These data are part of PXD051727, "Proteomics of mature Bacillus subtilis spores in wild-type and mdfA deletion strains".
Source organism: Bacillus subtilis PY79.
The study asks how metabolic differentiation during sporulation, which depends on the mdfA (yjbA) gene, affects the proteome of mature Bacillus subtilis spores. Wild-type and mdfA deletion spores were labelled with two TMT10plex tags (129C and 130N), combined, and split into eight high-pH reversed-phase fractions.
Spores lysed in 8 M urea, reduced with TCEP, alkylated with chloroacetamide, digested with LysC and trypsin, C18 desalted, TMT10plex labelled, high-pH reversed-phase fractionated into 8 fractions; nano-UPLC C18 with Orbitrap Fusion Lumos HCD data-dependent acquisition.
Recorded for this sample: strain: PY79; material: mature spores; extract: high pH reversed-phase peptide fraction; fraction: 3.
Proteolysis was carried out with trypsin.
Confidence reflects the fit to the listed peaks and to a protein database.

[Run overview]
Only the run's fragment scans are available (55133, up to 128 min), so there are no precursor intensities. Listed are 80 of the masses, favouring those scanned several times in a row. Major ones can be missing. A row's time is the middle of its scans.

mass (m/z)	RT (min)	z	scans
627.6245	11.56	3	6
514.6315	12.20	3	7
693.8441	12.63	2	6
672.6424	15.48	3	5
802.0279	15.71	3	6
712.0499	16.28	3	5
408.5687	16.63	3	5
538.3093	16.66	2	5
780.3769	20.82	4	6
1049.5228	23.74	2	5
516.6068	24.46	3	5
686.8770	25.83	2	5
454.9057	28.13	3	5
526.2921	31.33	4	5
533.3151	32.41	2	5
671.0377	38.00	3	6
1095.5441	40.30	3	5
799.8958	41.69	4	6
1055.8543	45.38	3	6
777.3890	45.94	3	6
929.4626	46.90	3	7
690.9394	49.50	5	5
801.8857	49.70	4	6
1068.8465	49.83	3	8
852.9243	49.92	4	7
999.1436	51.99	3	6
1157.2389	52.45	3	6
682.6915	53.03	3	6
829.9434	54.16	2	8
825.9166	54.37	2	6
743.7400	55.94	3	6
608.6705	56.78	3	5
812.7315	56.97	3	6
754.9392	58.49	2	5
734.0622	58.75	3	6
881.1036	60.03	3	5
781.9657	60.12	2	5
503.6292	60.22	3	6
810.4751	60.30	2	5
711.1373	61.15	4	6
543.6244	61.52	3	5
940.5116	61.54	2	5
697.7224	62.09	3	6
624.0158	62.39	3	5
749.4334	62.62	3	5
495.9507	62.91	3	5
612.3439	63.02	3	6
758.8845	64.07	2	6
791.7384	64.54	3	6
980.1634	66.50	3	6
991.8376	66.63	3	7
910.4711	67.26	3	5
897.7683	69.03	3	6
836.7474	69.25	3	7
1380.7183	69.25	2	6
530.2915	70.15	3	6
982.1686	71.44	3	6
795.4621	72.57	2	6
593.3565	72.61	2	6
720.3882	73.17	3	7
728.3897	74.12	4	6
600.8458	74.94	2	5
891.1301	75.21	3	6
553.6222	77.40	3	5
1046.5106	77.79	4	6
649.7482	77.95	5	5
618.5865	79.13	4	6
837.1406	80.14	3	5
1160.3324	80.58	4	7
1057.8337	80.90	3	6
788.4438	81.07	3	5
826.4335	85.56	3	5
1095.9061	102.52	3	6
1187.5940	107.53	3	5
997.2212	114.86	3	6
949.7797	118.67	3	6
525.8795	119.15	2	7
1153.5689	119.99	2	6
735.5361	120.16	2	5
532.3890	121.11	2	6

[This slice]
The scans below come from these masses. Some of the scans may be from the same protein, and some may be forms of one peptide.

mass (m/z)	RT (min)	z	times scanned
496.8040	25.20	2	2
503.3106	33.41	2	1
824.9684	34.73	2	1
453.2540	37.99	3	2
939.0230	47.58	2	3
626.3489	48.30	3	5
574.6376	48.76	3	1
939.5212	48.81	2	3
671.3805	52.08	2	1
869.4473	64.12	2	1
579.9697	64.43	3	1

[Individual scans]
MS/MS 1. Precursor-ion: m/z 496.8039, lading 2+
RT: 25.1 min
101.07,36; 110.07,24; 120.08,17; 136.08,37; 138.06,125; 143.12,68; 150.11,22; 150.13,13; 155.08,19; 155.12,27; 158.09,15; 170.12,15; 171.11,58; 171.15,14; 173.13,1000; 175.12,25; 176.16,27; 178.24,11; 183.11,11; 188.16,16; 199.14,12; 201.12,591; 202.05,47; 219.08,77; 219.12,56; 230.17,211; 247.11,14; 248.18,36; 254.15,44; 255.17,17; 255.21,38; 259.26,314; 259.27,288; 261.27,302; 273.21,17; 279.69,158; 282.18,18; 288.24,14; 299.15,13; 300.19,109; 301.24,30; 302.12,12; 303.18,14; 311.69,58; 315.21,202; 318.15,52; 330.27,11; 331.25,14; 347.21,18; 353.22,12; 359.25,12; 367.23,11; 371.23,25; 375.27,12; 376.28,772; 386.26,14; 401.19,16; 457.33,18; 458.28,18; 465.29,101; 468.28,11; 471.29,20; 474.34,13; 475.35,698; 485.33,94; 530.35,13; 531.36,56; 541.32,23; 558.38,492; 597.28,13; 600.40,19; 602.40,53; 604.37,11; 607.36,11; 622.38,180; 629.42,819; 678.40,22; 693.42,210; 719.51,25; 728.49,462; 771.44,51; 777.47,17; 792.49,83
Fragment ions:
376.28 y1
475.35 y2
622.38 y3
693.42 y4
347.21 y4++
792.49 y5
201.12 b2
300.19 b3
371.23 b4
359.25 y1-NH3
457.33 y2-H2O
558.38 y3-CH4SO
604.37 y3-H2O
629.42 y4-CH4SO
315.21 y4-CH4SO++
728.49 y5-CH4SO
183.11 b2-H2O
282.18 b3-H2O
353.22 b4-H2O
173.13 a2
143.12 int VA-CO
171.11 int VA
171.15 int VV-CO
199.14 int VV
219.08 int AM(+15.99)
219.12 int M(+15.99)V-CO
247.11 int M(+15.99)V
318.15 int VAM(+15.99)
230.17 tag ion
Suggested sequence: TVVAM(+15.99)VK(+229.16) (confidence 99%)
Protein: Probable fructose-bisphosphate aldolase (fbaA, P13243)

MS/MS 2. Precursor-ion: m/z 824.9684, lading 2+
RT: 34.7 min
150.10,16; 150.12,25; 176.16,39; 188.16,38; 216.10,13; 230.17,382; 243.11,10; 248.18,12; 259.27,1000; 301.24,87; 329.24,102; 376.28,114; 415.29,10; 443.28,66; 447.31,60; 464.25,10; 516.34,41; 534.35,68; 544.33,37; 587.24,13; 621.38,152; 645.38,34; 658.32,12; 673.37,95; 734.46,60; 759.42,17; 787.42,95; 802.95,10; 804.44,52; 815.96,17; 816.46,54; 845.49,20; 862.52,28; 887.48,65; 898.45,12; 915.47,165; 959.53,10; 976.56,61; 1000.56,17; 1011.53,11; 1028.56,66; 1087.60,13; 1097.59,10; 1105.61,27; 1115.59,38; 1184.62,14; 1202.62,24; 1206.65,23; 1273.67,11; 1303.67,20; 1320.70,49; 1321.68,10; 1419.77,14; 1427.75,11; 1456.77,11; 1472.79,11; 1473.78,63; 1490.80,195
Fragment ions:
376.28 y1
447.31 y2
534.35 y3
621.38 y4
734.46 y5
862.52 y6
976.56 y7
1105.61 y8
1206.65 y9
1320.70 y10
329.24 b1
443.28 b2
544.33 b3
673.37 b4
787.42 b5
915.47 b6
1028.56 b7
1115.59 b8
1202.62 b9
1273.67 b10
845.49 y6-NH3
959.53 y7-NH3
1087.60 y8-H2O
1303.67 y10-NH3
898.45 b6-NH3
1011.53 b7-NH3
1097.59 b8-H2O
1184.62 b9-H2O
301.24 a1
415.29 a2
516.34 a3
645.38 a4
759.42 a5
887.48 a6
1000.56 a7
815.96 precursor-H2O++
816.46 precursor-NH3++
216.10 int NT
243.11 int NQ
230.17 tag ion
Suggested sequence: (+229.16)-VNTENQISSAK(+229.16) (confidence 99%)
Protein: Probable fructose-bisphosphate aldolase (fbaA, P13243)

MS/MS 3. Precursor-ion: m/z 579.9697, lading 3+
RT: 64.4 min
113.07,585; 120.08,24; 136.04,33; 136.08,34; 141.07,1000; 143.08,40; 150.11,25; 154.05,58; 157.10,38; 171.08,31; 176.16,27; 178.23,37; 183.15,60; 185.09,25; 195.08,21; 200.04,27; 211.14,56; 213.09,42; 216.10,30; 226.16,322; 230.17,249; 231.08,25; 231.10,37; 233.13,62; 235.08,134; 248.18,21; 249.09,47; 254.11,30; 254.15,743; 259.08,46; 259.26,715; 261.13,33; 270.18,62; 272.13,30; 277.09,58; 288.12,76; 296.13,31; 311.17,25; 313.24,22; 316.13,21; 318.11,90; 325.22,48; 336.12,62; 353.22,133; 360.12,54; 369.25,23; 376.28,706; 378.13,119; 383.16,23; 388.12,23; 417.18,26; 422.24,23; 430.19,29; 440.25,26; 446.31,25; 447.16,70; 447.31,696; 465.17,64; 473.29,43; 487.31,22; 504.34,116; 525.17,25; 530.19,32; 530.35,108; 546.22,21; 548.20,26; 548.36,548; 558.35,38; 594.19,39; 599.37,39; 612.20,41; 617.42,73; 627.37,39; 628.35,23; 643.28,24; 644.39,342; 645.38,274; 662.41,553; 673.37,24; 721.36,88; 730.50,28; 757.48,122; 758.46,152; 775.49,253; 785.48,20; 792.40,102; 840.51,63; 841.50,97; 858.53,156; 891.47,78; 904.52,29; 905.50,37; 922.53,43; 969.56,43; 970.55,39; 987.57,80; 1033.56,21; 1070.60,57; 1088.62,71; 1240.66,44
Fragment ions:
376.28 y1
447.31 y2
548.36 y3
662.41 y4
775.49 y5
922.53 y6
530.35 y3-H2O
644.39 y4-H2O
645.38 y4-NH3
757.48 y5-H2O
758.46 y5-NH3
858.53 y6-CH4SO
904.52 y6-H2O
905.50 y6-NH3
987.57 y7-CH4SO
1033.56 y7-H2O
1088.62 y8-CH4SO
318.11 int SM(+15.99)T-H2O
336.12 int SM(+15.99)T
360.12 int M(+15.99)TE-H2O
378.13 int M(+15.99)TE
465.17 int SM(+15.99)TE
525.17 int M(+15.99)TEM(+15.99)
230.17 tag ion
Suggested sequence: (+42.01)-PLVSM(+15.99)TEM(+15.99)LNTAK(+229.16) (confidence 99%)
Protein: Probable fructose-bisphosphate aldolase (fbaA, P13243)

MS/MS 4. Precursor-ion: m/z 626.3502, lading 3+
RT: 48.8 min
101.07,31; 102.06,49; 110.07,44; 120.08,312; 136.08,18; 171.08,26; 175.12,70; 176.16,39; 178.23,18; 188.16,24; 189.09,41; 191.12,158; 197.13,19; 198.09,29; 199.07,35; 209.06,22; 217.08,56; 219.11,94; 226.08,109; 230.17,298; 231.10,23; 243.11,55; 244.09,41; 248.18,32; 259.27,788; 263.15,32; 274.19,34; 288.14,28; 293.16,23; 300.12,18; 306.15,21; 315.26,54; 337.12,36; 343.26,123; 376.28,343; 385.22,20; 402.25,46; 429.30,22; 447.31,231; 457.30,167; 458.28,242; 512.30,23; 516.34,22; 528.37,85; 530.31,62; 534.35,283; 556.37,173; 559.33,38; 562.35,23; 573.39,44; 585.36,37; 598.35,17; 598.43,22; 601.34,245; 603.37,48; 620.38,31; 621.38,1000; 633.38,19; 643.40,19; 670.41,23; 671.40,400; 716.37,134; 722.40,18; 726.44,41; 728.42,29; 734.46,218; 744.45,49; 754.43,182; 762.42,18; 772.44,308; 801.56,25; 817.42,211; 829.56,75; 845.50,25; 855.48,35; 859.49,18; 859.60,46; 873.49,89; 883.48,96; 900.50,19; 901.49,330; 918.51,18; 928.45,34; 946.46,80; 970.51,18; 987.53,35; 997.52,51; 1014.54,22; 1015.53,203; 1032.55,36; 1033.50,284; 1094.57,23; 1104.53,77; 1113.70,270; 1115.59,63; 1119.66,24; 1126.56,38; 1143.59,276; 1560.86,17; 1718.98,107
Against scan 2, this peptide measures about 228.11 Da heavier. Recurring here: that scan's y1, y2, y3, y4 and y5. Shifted by that mass: that scan's b2 to 671.40 (b4 here), b3 to 772.44 (b5 here), b4 to 901.49 (b6 here), b5 to 1015.53 (b7 here), b6 to 1143.59 (b8 here).
Fragment ions:
376.28 y1
447.31 y2
534.35 y3
621.38 y4
734.46 y5
343.26 b1
457.30 b2
556.37 b3
671.40 b4
772.44 b5
901.49 b6
1015.53 b7
1143.59 b8
516.34 y3-H2O
603.37 y4-H2O
845.50 y6-NH3
754.43 b5-H2O
883.48 b6-H2O
997.52 b7-H2O
1126.56 b8-NH3
315.26 a1
429.30 a2
528.37 a3
643.40 a4
744.45 a5
873.49 a6
987.53 a7
1115.59 a8
189.09 int N(+0.98)T-CO
199.07 int N(+0.98)T-H2O
217.08 int N(+0.98)T
226.08 int EN-H2O
231.10 int TE
243.11 int NQ
244.09 int EN
101.07 immonium Q
102.06 immonium E
230.17 tag ion
Suggested sequence: (+229.16)-INVN(+0.98)TENQISSAK(+229.16) (confidence 98%)
Protein: Probable fructose-bisphosphate aldolase (fbaA, P13243)

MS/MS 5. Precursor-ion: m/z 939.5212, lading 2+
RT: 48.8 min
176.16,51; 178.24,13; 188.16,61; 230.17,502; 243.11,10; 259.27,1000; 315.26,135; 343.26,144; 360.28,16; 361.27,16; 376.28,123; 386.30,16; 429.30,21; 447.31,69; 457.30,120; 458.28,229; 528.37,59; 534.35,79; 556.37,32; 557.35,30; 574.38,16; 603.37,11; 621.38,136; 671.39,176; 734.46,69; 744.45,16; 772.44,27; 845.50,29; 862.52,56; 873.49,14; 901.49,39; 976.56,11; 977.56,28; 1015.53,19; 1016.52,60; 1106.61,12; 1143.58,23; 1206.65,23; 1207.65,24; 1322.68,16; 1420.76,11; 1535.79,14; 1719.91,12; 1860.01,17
Fragment ions:
376.28 y1
447.31 y2
534.35 y3
621.38 y4
734.46 y5
862.52 y6
1322.68 y10
1535.79 y12
343.26 b1
457.30 b2
556.37 b3
671.39 b4
772.44 b5
901.49 b6
1016.52 b7
603.37 y4-H2O
845.50 y6-NH3
315.26 a1
429.30 a2
528.37 a3
744.45 a5
873.49 a6
230.17 tag ion
Suggested sequence: (+229.16)-INVN(+0.98)TEN(+0.98)QISSAK(+229.16) (confidence 40%) / (+229.16)-IN(+0.98)VNTENQISSAK(+229.16) with an M+1 precursor (confidence 35%) / (+229.16)-IN(+0.98)VNTEN(+0.98)QISSAK(+229.16) (confidence 20%)
Protein: Probable fructose-bisphosphate aldolase (fbaA, P13243)

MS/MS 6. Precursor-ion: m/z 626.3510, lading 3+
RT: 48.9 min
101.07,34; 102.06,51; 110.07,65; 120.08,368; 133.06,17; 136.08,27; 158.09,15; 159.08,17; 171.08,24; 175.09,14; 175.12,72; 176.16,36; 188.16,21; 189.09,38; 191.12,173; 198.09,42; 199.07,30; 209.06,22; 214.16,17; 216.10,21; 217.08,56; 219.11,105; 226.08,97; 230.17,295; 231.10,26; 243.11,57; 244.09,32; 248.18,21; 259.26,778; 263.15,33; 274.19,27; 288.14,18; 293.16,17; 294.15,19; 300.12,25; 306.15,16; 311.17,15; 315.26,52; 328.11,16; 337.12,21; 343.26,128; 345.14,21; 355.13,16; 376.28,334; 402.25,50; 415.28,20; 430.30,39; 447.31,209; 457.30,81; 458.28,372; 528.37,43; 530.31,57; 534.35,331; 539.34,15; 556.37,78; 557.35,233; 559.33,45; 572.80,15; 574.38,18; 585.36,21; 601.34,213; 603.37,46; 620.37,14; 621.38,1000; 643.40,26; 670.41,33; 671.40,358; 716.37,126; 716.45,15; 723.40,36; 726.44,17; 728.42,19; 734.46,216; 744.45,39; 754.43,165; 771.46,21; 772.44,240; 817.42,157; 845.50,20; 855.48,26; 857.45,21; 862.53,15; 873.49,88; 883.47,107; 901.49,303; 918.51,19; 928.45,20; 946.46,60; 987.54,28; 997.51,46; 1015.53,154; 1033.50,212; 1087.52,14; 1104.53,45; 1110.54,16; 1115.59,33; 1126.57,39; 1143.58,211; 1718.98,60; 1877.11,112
The same precursor as scan 4 and at about the same time. A modification may sit on another residue here, which would move the fragments between the two sites. Shared peaks include scan 4's b6, b7, b8, y1, y2, y3, y4 and y5.
Fragment ions:
376.28 y1
447.31 y2
534.35 y3
621.38 y4
734.46 y5
862.53 y6
343.26 b1
458.28 b2
557.35 b3
671.40 b4
772.44 b5
901.49 b6
1015.53 b7
1143.58 b8
603.37 y4-H2O
716.45 y5-H2O
845.50 y6-NH3
539.34 b3-H2O
754.43 b5-H2O
883.47 b6-H2O
1126.57 b8-NH3
315.26 a1
643.40 a4
744.45 a5
873.49 a6
987.54 a7
1115.59 a8
159.08 int SA
198.09 int NT-H2O
216.10 int NT
226.08 int EN-H2O
231.10 int TE
243.11 int NQ
244.09 int EN
345.14 int NTE
101.07 immonium Q
102.06 immonium E
230.17 tag ion
Suggested sequence: (+229.16)-IN(+0.98)VNTENQISSAK(+229.16) (confidence 75%) / (+229.16)-INVN(+0.98)TENQISSAK(+229.16) (confidence 20%)
Protein: Probable fructose-bisphosphate aldolase (fbaA, P13243)

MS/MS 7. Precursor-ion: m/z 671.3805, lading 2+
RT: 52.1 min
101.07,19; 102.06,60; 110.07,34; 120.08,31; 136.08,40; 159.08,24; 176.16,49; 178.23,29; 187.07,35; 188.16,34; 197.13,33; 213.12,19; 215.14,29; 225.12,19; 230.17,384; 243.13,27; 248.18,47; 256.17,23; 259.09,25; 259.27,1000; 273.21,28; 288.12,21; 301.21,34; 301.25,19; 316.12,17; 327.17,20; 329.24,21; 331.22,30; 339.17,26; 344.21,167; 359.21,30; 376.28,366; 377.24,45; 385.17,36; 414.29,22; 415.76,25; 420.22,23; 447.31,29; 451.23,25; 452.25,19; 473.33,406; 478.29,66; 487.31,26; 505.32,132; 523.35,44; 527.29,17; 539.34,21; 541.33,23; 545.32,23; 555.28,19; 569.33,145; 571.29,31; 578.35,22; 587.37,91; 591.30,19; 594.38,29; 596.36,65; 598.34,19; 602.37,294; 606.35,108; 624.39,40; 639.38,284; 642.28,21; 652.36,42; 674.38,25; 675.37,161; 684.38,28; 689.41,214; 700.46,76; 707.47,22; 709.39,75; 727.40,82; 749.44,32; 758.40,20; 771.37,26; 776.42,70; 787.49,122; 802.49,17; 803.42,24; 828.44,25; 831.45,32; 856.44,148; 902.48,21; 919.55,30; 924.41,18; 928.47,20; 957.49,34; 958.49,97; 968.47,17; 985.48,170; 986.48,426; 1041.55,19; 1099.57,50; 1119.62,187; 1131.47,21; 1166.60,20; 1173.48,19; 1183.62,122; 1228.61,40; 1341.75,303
Fragment ions:
376.28 y1
539.34 y2
928.47 y5
1041.55 y6
301.21 b1
414.29 b2
674.38 b4
803.42 b5
273.21 a1
1341.75 precursor
102.06 immonium E
136.08 immonium Y
230.17 tag ion
Suggested sequence: (+229.16)-ALMEEYK(+229.16) (confidence 90%)
Protein: Probable fructose-bisphosphate aldolase (fbaA, P13243)

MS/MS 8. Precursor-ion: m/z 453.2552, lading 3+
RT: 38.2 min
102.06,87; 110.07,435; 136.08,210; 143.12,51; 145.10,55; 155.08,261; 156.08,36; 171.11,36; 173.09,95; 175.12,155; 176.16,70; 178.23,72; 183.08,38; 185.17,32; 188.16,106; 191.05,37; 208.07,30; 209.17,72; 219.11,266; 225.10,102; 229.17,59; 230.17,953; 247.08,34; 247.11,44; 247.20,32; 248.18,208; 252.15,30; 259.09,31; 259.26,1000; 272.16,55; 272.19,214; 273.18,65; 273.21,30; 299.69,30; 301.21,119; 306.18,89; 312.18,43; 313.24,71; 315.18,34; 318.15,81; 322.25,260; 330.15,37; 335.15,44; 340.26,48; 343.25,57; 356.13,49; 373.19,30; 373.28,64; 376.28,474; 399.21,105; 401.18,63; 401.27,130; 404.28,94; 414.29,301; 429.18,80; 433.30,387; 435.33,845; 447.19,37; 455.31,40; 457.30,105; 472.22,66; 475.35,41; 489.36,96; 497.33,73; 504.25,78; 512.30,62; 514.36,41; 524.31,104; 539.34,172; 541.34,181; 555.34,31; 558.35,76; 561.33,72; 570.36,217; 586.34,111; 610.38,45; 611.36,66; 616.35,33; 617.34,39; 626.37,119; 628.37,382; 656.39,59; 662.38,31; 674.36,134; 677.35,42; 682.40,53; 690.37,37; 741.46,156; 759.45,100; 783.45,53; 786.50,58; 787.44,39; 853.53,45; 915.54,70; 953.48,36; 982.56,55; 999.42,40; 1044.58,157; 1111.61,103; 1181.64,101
Relative to scan 7, the neutral mass is about 16.00 Da heavier. The peaks in common include that scan's b1, b2, y1 and y2. Shifted by that mass: scan 7's b4 to 690.37.
Fragment ions:
376.28 y1
539.34 y2
301.21 b1
414.29 b2
561.33 b3
690.37 b4
497.33 b3-CH4SO
626.37 b4-CH4SO
273.21 a1
662.38 a4
102.06 immonium E
136.08 immonium Y
230.17 tag ion
Suggested sequence: (+229.16)-ALM(+15.99)EEYK(+229.16) (confidence 90%)
Protein: Probable fructose-bisphosphate aldolase (fbaA, P13243)

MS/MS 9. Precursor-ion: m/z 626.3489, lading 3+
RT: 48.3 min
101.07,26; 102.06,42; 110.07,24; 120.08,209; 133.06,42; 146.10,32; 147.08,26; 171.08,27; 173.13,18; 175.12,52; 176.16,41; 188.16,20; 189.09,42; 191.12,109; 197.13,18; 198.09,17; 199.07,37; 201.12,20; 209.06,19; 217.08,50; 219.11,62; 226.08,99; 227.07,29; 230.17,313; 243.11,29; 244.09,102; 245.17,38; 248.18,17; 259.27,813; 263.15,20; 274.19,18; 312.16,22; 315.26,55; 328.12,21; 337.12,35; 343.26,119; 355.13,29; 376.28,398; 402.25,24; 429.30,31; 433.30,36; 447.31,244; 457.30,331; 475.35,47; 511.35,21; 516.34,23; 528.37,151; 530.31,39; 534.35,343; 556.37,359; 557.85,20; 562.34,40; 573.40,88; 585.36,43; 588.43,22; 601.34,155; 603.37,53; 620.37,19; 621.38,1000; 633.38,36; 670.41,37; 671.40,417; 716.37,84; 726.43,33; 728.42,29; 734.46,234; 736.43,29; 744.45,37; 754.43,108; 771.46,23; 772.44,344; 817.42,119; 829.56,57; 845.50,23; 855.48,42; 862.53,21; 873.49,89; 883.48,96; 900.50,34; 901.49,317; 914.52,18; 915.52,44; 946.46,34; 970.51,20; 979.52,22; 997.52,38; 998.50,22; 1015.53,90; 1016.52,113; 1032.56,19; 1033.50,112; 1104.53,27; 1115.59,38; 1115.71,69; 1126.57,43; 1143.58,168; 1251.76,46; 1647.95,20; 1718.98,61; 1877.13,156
Same precursor as scan 4 and at about the same time. Recurring here: scan 4's b6, b7, b8, y1, y2, y3, y4 and y5.
Fragment ions:
376.28 y1
447.31 y2
534.35 y3
621.38 y4
734.46 y5
862.53 y6
343.26 b1
457.30 b2
556.37 b3
671.40 b4
772.44 b5
901.49 b6
1015.53 b7
1143.58 b8
516.34 y3-H2O
603.37 y4-H2O
845.50 y6-NH3
754.43 b5-H2O
883.48 b6-H2O
997.52 b7-H2O
998.50 b7-NH3
1126.57 b8-NH3
315.26 a1
429.30 a2
528.37 a3
744.45 a5
873.49 a6
173.13 int IS-CO
189.09 int N(+0.98)T-CO
199.07 int N(+0.98)T-H2O
201.12 int IS
217.08 int N(+0.98)T
226.08 int EN-H2O
243.11 int NQ
244.09 int EN
101.07 immonium Q
102.06 immonium E
230.17 tag ion
Suggested sequence: (+229.16)-INVN(+0.98)TENQISSAK(+229.16) (confidence 99%)
Protein: Probable fructose-bisphosphate aldolase (fbaA, P13243)

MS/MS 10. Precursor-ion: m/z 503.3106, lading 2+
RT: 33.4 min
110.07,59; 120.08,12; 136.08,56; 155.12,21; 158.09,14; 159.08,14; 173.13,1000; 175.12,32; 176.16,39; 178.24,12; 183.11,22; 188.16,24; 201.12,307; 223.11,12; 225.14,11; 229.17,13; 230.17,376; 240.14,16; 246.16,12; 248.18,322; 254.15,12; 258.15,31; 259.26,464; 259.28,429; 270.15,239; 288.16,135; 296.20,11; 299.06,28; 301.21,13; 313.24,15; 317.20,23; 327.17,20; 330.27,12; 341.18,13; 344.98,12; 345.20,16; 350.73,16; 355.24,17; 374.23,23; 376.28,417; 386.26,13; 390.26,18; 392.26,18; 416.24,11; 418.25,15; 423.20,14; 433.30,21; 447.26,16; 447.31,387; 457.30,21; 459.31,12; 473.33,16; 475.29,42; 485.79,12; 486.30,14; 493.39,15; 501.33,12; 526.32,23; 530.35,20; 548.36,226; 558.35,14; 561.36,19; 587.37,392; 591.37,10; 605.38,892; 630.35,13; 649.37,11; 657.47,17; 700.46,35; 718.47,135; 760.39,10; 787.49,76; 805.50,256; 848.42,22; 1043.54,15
Fragment ions:
376.28 y1
447.31 y2
548.36 y3
605.38 y4
718.47 y5
805.50 y6
201.12 b2
288.16 b3
630.35 b7
530.35 y3-H2O
587.37 y4-H2O
700.46 y5-H2O
350.73 y5-H2O++
787.49 y6-H2O
183.11 b2-H2O
270.15 b3-H2O
173.13 a2
159.08 int GT
240.14 int SLG-H2O
258.15 int SLG
230.17 tag ion
Suggested sequence: SISLGTAK(+229.16) (confidence 99%)
Protein: Probable fructose-bisphosphate aldolase (fbaA, P13243)

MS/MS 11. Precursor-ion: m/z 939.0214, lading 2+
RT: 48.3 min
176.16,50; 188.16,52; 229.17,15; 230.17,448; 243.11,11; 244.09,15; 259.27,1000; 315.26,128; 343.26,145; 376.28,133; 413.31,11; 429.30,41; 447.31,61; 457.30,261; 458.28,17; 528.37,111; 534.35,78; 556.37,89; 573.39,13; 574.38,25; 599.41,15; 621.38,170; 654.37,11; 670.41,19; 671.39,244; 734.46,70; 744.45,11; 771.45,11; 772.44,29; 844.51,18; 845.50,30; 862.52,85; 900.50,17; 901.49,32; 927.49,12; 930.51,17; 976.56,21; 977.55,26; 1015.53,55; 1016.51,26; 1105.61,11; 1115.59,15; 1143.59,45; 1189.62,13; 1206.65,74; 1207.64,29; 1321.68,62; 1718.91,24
The same neutral mass as scan 4, in a different charge state and at about the same time. Shared peaks include scan 4's b6, b7, b8, y1, y2, y3, y4 and y5.
Fragment ions:
376.28 y1
447.31 y2
534.35 y3
621.38 y4
734.46 y5
862.52 y6
976.56 y7
1105.61 y8
1206.65 y9
1321.68 y10
343.26 b1
457.30 b2
556.37 b3
671.39 b4
772.44 b5
901.49 b6
1015.53 b7
1143.59 b8
844.51 y6-H2O
845.50 y6-NH3
1189.62 y9-NH3
654.37 b4-NH3
315.26 a1
429.30 a2
528.37 a3
744.45 a5
1115.59 a8
930.51 precursor-NH3++
243.11 int NQ
244.09 int EN
230.17 tag ion
Suggested sequence: (+229.16)-INVN(+0.98)TENQISSAK(+229.16) (confidence 98%)
Protein: Probable fructose-bisphosphate aldolase (fbaA, P13243)

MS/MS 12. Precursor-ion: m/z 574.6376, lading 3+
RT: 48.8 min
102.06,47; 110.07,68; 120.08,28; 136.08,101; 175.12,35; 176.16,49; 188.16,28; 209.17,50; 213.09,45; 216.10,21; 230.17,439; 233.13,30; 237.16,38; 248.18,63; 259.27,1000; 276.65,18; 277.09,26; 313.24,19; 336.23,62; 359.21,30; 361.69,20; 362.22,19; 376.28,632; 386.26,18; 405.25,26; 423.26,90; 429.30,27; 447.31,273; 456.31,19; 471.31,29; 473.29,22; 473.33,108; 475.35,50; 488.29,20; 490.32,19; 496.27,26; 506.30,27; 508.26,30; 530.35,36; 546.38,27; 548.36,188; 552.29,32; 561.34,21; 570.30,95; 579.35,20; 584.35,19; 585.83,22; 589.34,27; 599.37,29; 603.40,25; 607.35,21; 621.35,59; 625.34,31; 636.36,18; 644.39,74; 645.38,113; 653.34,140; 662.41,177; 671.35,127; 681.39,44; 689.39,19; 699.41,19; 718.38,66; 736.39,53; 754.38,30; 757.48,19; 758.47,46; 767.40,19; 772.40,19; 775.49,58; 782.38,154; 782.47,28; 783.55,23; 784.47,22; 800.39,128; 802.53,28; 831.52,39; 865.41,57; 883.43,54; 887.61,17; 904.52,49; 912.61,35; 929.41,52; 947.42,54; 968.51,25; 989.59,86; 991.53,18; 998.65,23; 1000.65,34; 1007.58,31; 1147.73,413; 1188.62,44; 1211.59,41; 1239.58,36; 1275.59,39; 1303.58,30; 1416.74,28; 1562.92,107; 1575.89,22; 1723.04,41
Relative to scan 3, the neutral mass is about 16.00 Da lighter. Shared peaks include that scan's y1, y2, y3, y4 and y5.
Fragment ions:
376.28 y1
447.31 y2
548.36 y3
662.41 y4
775.49 y5
570.30 b5
671.35 b6
800.39 b7
947.42 b8
429.30 y2-H2O
530.35 y3-H2O
644.39 y4-H2O
645.38 y4-NH3
757.48 y5-H2O
758.47 y5-NH3
904.52 y6-H2O
552.29 b5-H2O
653.34 b6-H2O
782.38 b7-H2O
883.43 b8-CH4SO
929.41 b8-H2O
772.40 a7
102.06 immonium E
230.17 tag ion
Suggested sequence: (+42.01)-PLVSMTEM(+15.99)LNTAK(+229.16) (confidence 99%)
Protein: Probable fructose-bisphosphate aldolase (fbaA, P13243)

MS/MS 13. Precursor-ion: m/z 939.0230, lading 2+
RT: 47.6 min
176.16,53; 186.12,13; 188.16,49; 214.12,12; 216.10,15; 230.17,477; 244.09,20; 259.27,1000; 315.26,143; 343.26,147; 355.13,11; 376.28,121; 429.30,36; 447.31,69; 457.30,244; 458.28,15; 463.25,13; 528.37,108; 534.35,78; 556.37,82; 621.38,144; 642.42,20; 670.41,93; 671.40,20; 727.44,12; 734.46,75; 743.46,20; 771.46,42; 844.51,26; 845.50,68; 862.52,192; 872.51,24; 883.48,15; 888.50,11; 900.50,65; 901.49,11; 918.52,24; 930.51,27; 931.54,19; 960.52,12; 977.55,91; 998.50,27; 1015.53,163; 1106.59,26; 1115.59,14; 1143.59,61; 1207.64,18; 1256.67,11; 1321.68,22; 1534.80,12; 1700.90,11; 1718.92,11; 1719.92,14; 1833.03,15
The same neutral mass as scan 4, at another charge. A modification may sit on another residue here, which would move the fragments between the two sites. The peaks in common include scan 4's b3, b7, b8, y1, y2, y3, y4 and y5.
Fragment ions:
376.28 y1
447.31 y2
534.35 y3
621.38 y4
734.46 y5
862.52 y6
977.55 y7
1106.59 y8
1207.64 y9
1321.68 y10
1534.80 y12
343.26 b1
457.30 b2
556.37 b3
670.41 b4
771.46 b5
900.50 b6
1015.53 b7
1143.59 b8
1256.67 b9
844.51 y6-H2O
845.50 y6-NH3
960.52 y7-NH3
883.48 b6-NH3
998.50 b7-NH3
315.26 a1
429.30 a2
528.37 a3
642.42 a4
743.46 a5
872.51 a6
1115.59 a8
930.51 precursor-NH3++
186.12 int NV-CO
214.12 int NV
216.10 int NT
244.09 int N(+0.98)Q
230.17 tag ion
Suggested sequence: (+229.16)-INVNTEN(+0.98)QISSAK(+229.16) (confidence 99%)
Protein: Probable fructose-bisphosphate aldolase (fbaA, P13243)

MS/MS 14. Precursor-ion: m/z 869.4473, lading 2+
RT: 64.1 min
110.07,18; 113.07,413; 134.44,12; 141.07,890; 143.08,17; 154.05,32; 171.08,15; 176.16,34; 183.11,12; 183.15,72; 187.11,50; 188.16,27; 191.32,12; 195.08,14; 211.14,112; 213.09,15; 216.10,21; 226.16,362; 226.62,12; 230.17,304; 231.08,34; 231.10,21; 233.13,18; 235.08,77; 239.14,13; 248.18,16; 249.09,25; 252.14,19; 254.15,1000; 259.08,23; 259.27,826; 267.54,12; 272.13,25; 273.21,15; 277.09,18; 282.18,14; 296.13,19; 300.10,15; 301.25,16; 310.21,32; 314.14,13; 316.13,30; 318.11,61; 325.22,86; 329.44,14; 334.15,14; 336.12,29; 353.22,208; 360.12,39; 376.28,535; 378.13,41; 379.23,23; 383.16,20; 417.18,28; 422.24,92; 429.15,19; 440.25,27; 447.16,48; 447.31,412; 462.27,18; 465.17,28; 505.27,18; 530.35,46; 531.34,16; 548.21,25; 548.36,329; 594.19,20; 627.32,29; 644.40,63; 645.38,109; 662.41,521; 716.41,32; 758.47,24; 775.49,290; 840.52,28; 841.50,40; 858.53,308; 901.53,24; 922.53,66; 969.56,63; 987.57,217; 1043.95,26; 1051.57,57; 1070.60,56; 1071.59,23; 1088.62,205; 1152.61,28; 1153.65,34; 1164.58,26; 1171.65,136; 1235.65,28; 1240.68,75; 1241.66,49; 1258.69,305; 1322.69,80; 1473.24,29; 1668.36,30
The same neutral mass as scan 3, in a different charge state and at about the same time. The peaks in common include that scan's y1, y2, y3, y4, y5 and y6.
Fragment ions:
376.28 y1
447.31 y2
548.36 y3
662.41 y4
775.49 y5
922.53 y6
1051.57 y7
1152.61 y8
530.35 y3-H2O
531.34 y3-NH3
644.40 y4-H2O
645.38 y4-NH3
758.47 y5-NH3
858.53 y6-CH4SO
987.57 y7-CH4SO
1088.62 y8-CH4SO
1235.65 y9-CH4SO
1322.69 y10-CH4SO
316.13 int VSM(+15.99)-H2O
318.11 int SM(+15.99)T-H2O
334.15 int VSM(+15.99)
336.12 int SM(+15.99)T
360.12 int M(+15.99)TE-H2O
378.13 int M(+15.99)TE
465.17 int SM(+15.99)TE
230.17 tag ion
Suggested sequence: (+42.01)-PLVSM(+15.99)TEM(+15.99)LNTAK(+229.16) (confidence 90%)
Protein: Probable fructose-bisphosphate aldolase (fbaA, P13243)

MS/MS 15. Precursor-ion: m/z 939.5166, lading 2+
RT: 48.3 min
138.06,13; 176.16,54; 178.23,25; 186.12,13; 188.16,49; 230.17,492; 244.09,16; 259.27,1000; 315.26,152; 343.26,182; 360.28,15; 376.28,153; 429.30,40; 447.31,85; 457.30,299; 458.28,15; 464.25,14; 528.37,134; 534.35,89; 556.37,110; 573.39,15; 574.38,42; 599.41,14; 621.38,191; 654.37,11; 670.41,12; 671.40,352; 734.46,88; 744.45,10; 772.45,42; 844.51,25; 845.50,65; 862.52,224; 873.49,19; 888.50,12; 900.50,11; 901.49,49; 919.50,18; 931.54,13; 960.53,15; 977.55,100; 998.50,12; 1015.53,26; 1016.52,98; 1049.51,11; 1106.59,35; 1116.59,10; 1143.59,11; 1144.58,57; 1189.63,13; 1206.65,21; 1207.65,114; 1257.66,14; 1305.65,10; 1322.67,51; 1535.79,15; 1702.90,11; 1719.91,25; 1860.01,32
Relative to scan 13, this peptide measures about 0.99 Da heavier. Shared peaks include that scan's y2, y3, y4, y5, y6, y7, y8 and y9. Moved by the same mass: scan 13's b4 to 671.40, b5 to 772.45, b6 to 901.49, b7 to 1016.52, b8 to 1144.58.
Fragment ions:
376.28 y1
447.31 y2
534.35 y3
621.38 y4
734.46 y5
862.52 y6
977.55 y7
1106.59 y8
1207.65 y9
1322.67 y10
1535.79 y12
343.26 b1
457.30 b2
556.37 b3
671.40 b4
772.45 b5
901.49 b6
1016.52 b7
1144.58 b8
1257.66 b9
844.51 y6-H2O
845.50 y6-NH3
960.53 y7-NH3
1189.63 y9-H2O
1305.65 y10-NH3
654.37 b4-NH3
998.50 b7-H2O
315.26 a1
429.30 a2
528.37 a3
744.45 a5
873.49 a6
244.09 int N(+0.98)Q
230.17 tag ion
Suggested sequence: (+229.16)-INVN(+0.98)TEN(+0.98)QISSAK(+229.16) (confidence 99%)
Protein: Probable fructose-bisphosphate aldolase (fbaA, P13243)

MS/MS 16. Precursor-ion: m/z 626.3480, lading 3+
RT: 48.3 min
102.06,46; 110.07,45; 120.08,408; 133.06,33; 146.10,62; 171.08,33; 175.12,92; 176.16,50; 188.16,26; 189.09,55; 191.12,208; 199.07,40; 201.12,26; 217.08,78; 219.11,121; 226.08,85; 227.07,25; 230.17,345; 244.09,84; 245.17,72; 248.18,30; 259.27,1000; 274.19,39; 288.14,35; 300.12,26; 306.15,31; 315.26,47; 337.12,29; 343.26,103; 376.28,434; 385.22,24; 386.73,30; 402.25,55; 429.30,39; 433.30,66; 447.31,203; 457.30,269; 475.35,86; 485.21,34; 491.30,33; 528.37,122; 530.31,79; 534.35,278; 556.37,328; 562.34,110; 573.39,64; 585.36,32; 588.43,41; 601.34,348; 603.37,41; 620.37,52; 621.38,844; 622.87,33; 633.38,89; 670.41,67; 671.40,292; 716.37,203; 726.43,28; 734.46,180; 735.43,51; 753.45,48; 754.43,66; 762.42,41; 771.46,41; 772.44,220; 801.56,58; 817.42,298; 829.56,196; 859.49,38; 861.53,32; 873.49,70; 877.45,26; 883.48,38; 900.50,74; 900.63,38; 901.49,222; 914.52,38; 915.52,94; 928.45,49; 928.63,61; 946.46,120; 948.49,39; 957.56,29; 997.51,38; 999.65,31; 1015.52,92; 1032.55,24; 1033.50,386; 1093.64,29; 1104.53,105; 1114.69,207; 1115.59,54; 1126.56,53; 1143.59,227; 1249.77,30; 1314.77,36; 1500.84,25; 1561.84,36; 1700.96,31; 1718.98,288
Same precursor as scan 9 and at about the same time. Shared peaks include scan 9's b6, b7, b8, y1, y2, y3, y4 and y5.
Fragment ions:
376.28 y1
447.31 y2
534.35 y3
621.38 y4
734.46 y5
343.26 b1
457.30 b2
556.37 b3
671.40 b4
772.44 b5
901.49 b6
1015.52 b7
1143.59 b8
603.37 y4-H2O
754.43 b5-H2O
883.48 b6-H2O
997.51 b7-H2O
1126.56 b8-NH3
315.26 a1
429.30 a2
528.37 a3
873.49 a6
1115.59 a8
102.06 immonium E
230.17 tag ion
Suggested sequence: (+229.16)-INVN(+0.98)TENQISSAK(+229.16) (confidence 95%)
Protein: Probable fructose-bisphosphate aldolase (fbaA, P13243)

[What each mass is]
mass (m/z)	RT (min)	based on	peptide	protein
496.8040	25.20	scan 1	TVVAM(+15.99)VK(+229.16)	fbaA
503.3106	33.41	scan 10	SISLGTAK(+229.16)	fbaA
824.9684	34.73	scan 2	(+229.16)-VNTENQISSAK(+229.16)	fbaA
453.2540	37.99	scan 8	(+229.16)-ALM(+15.99)EEYK(+229.16)	fbaA
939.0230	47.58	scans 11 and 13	(+229.16)-INVNTEN(+0.98)QISSAK(+229.16)	fbaA
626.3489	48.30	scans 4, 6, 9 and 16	(+229.16)-INVN(+0.98)TENQISSAK(+229.16)	fbaA
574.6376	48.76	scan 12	(+42.01)-PLVSMTEM(+15.99)LNTAK(+229.16)	fbaA
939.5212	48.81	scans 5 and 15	(+229.16)-INVN(+0.98)TEN(+0.98)QISSAK(+229.16)	fbaA
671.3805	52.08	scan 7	(+229.16)-ALMEEYK(+229.16)	fbaA
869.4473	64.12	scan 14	(+42.01)-PLVSM(+15.99)TEM(+15.99)LNTAK(+229.16)	fbaA
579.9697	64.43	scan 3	(+42.01)-PLVSM(+15.99)TEM(+15.99)LNTAK(+229.16)	fbaA

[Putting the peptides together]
- Scans 1, 2, 3, 4, 5, 6, 7, 8, 9, 10, 11, 12, 13, 14, 15 and 16: 6 peptides of Probable fructose-bisphosphate aldolase (fbaA, P13243). These scans cover residues 2-14, 62-75 and 222-242 of its 285 residues.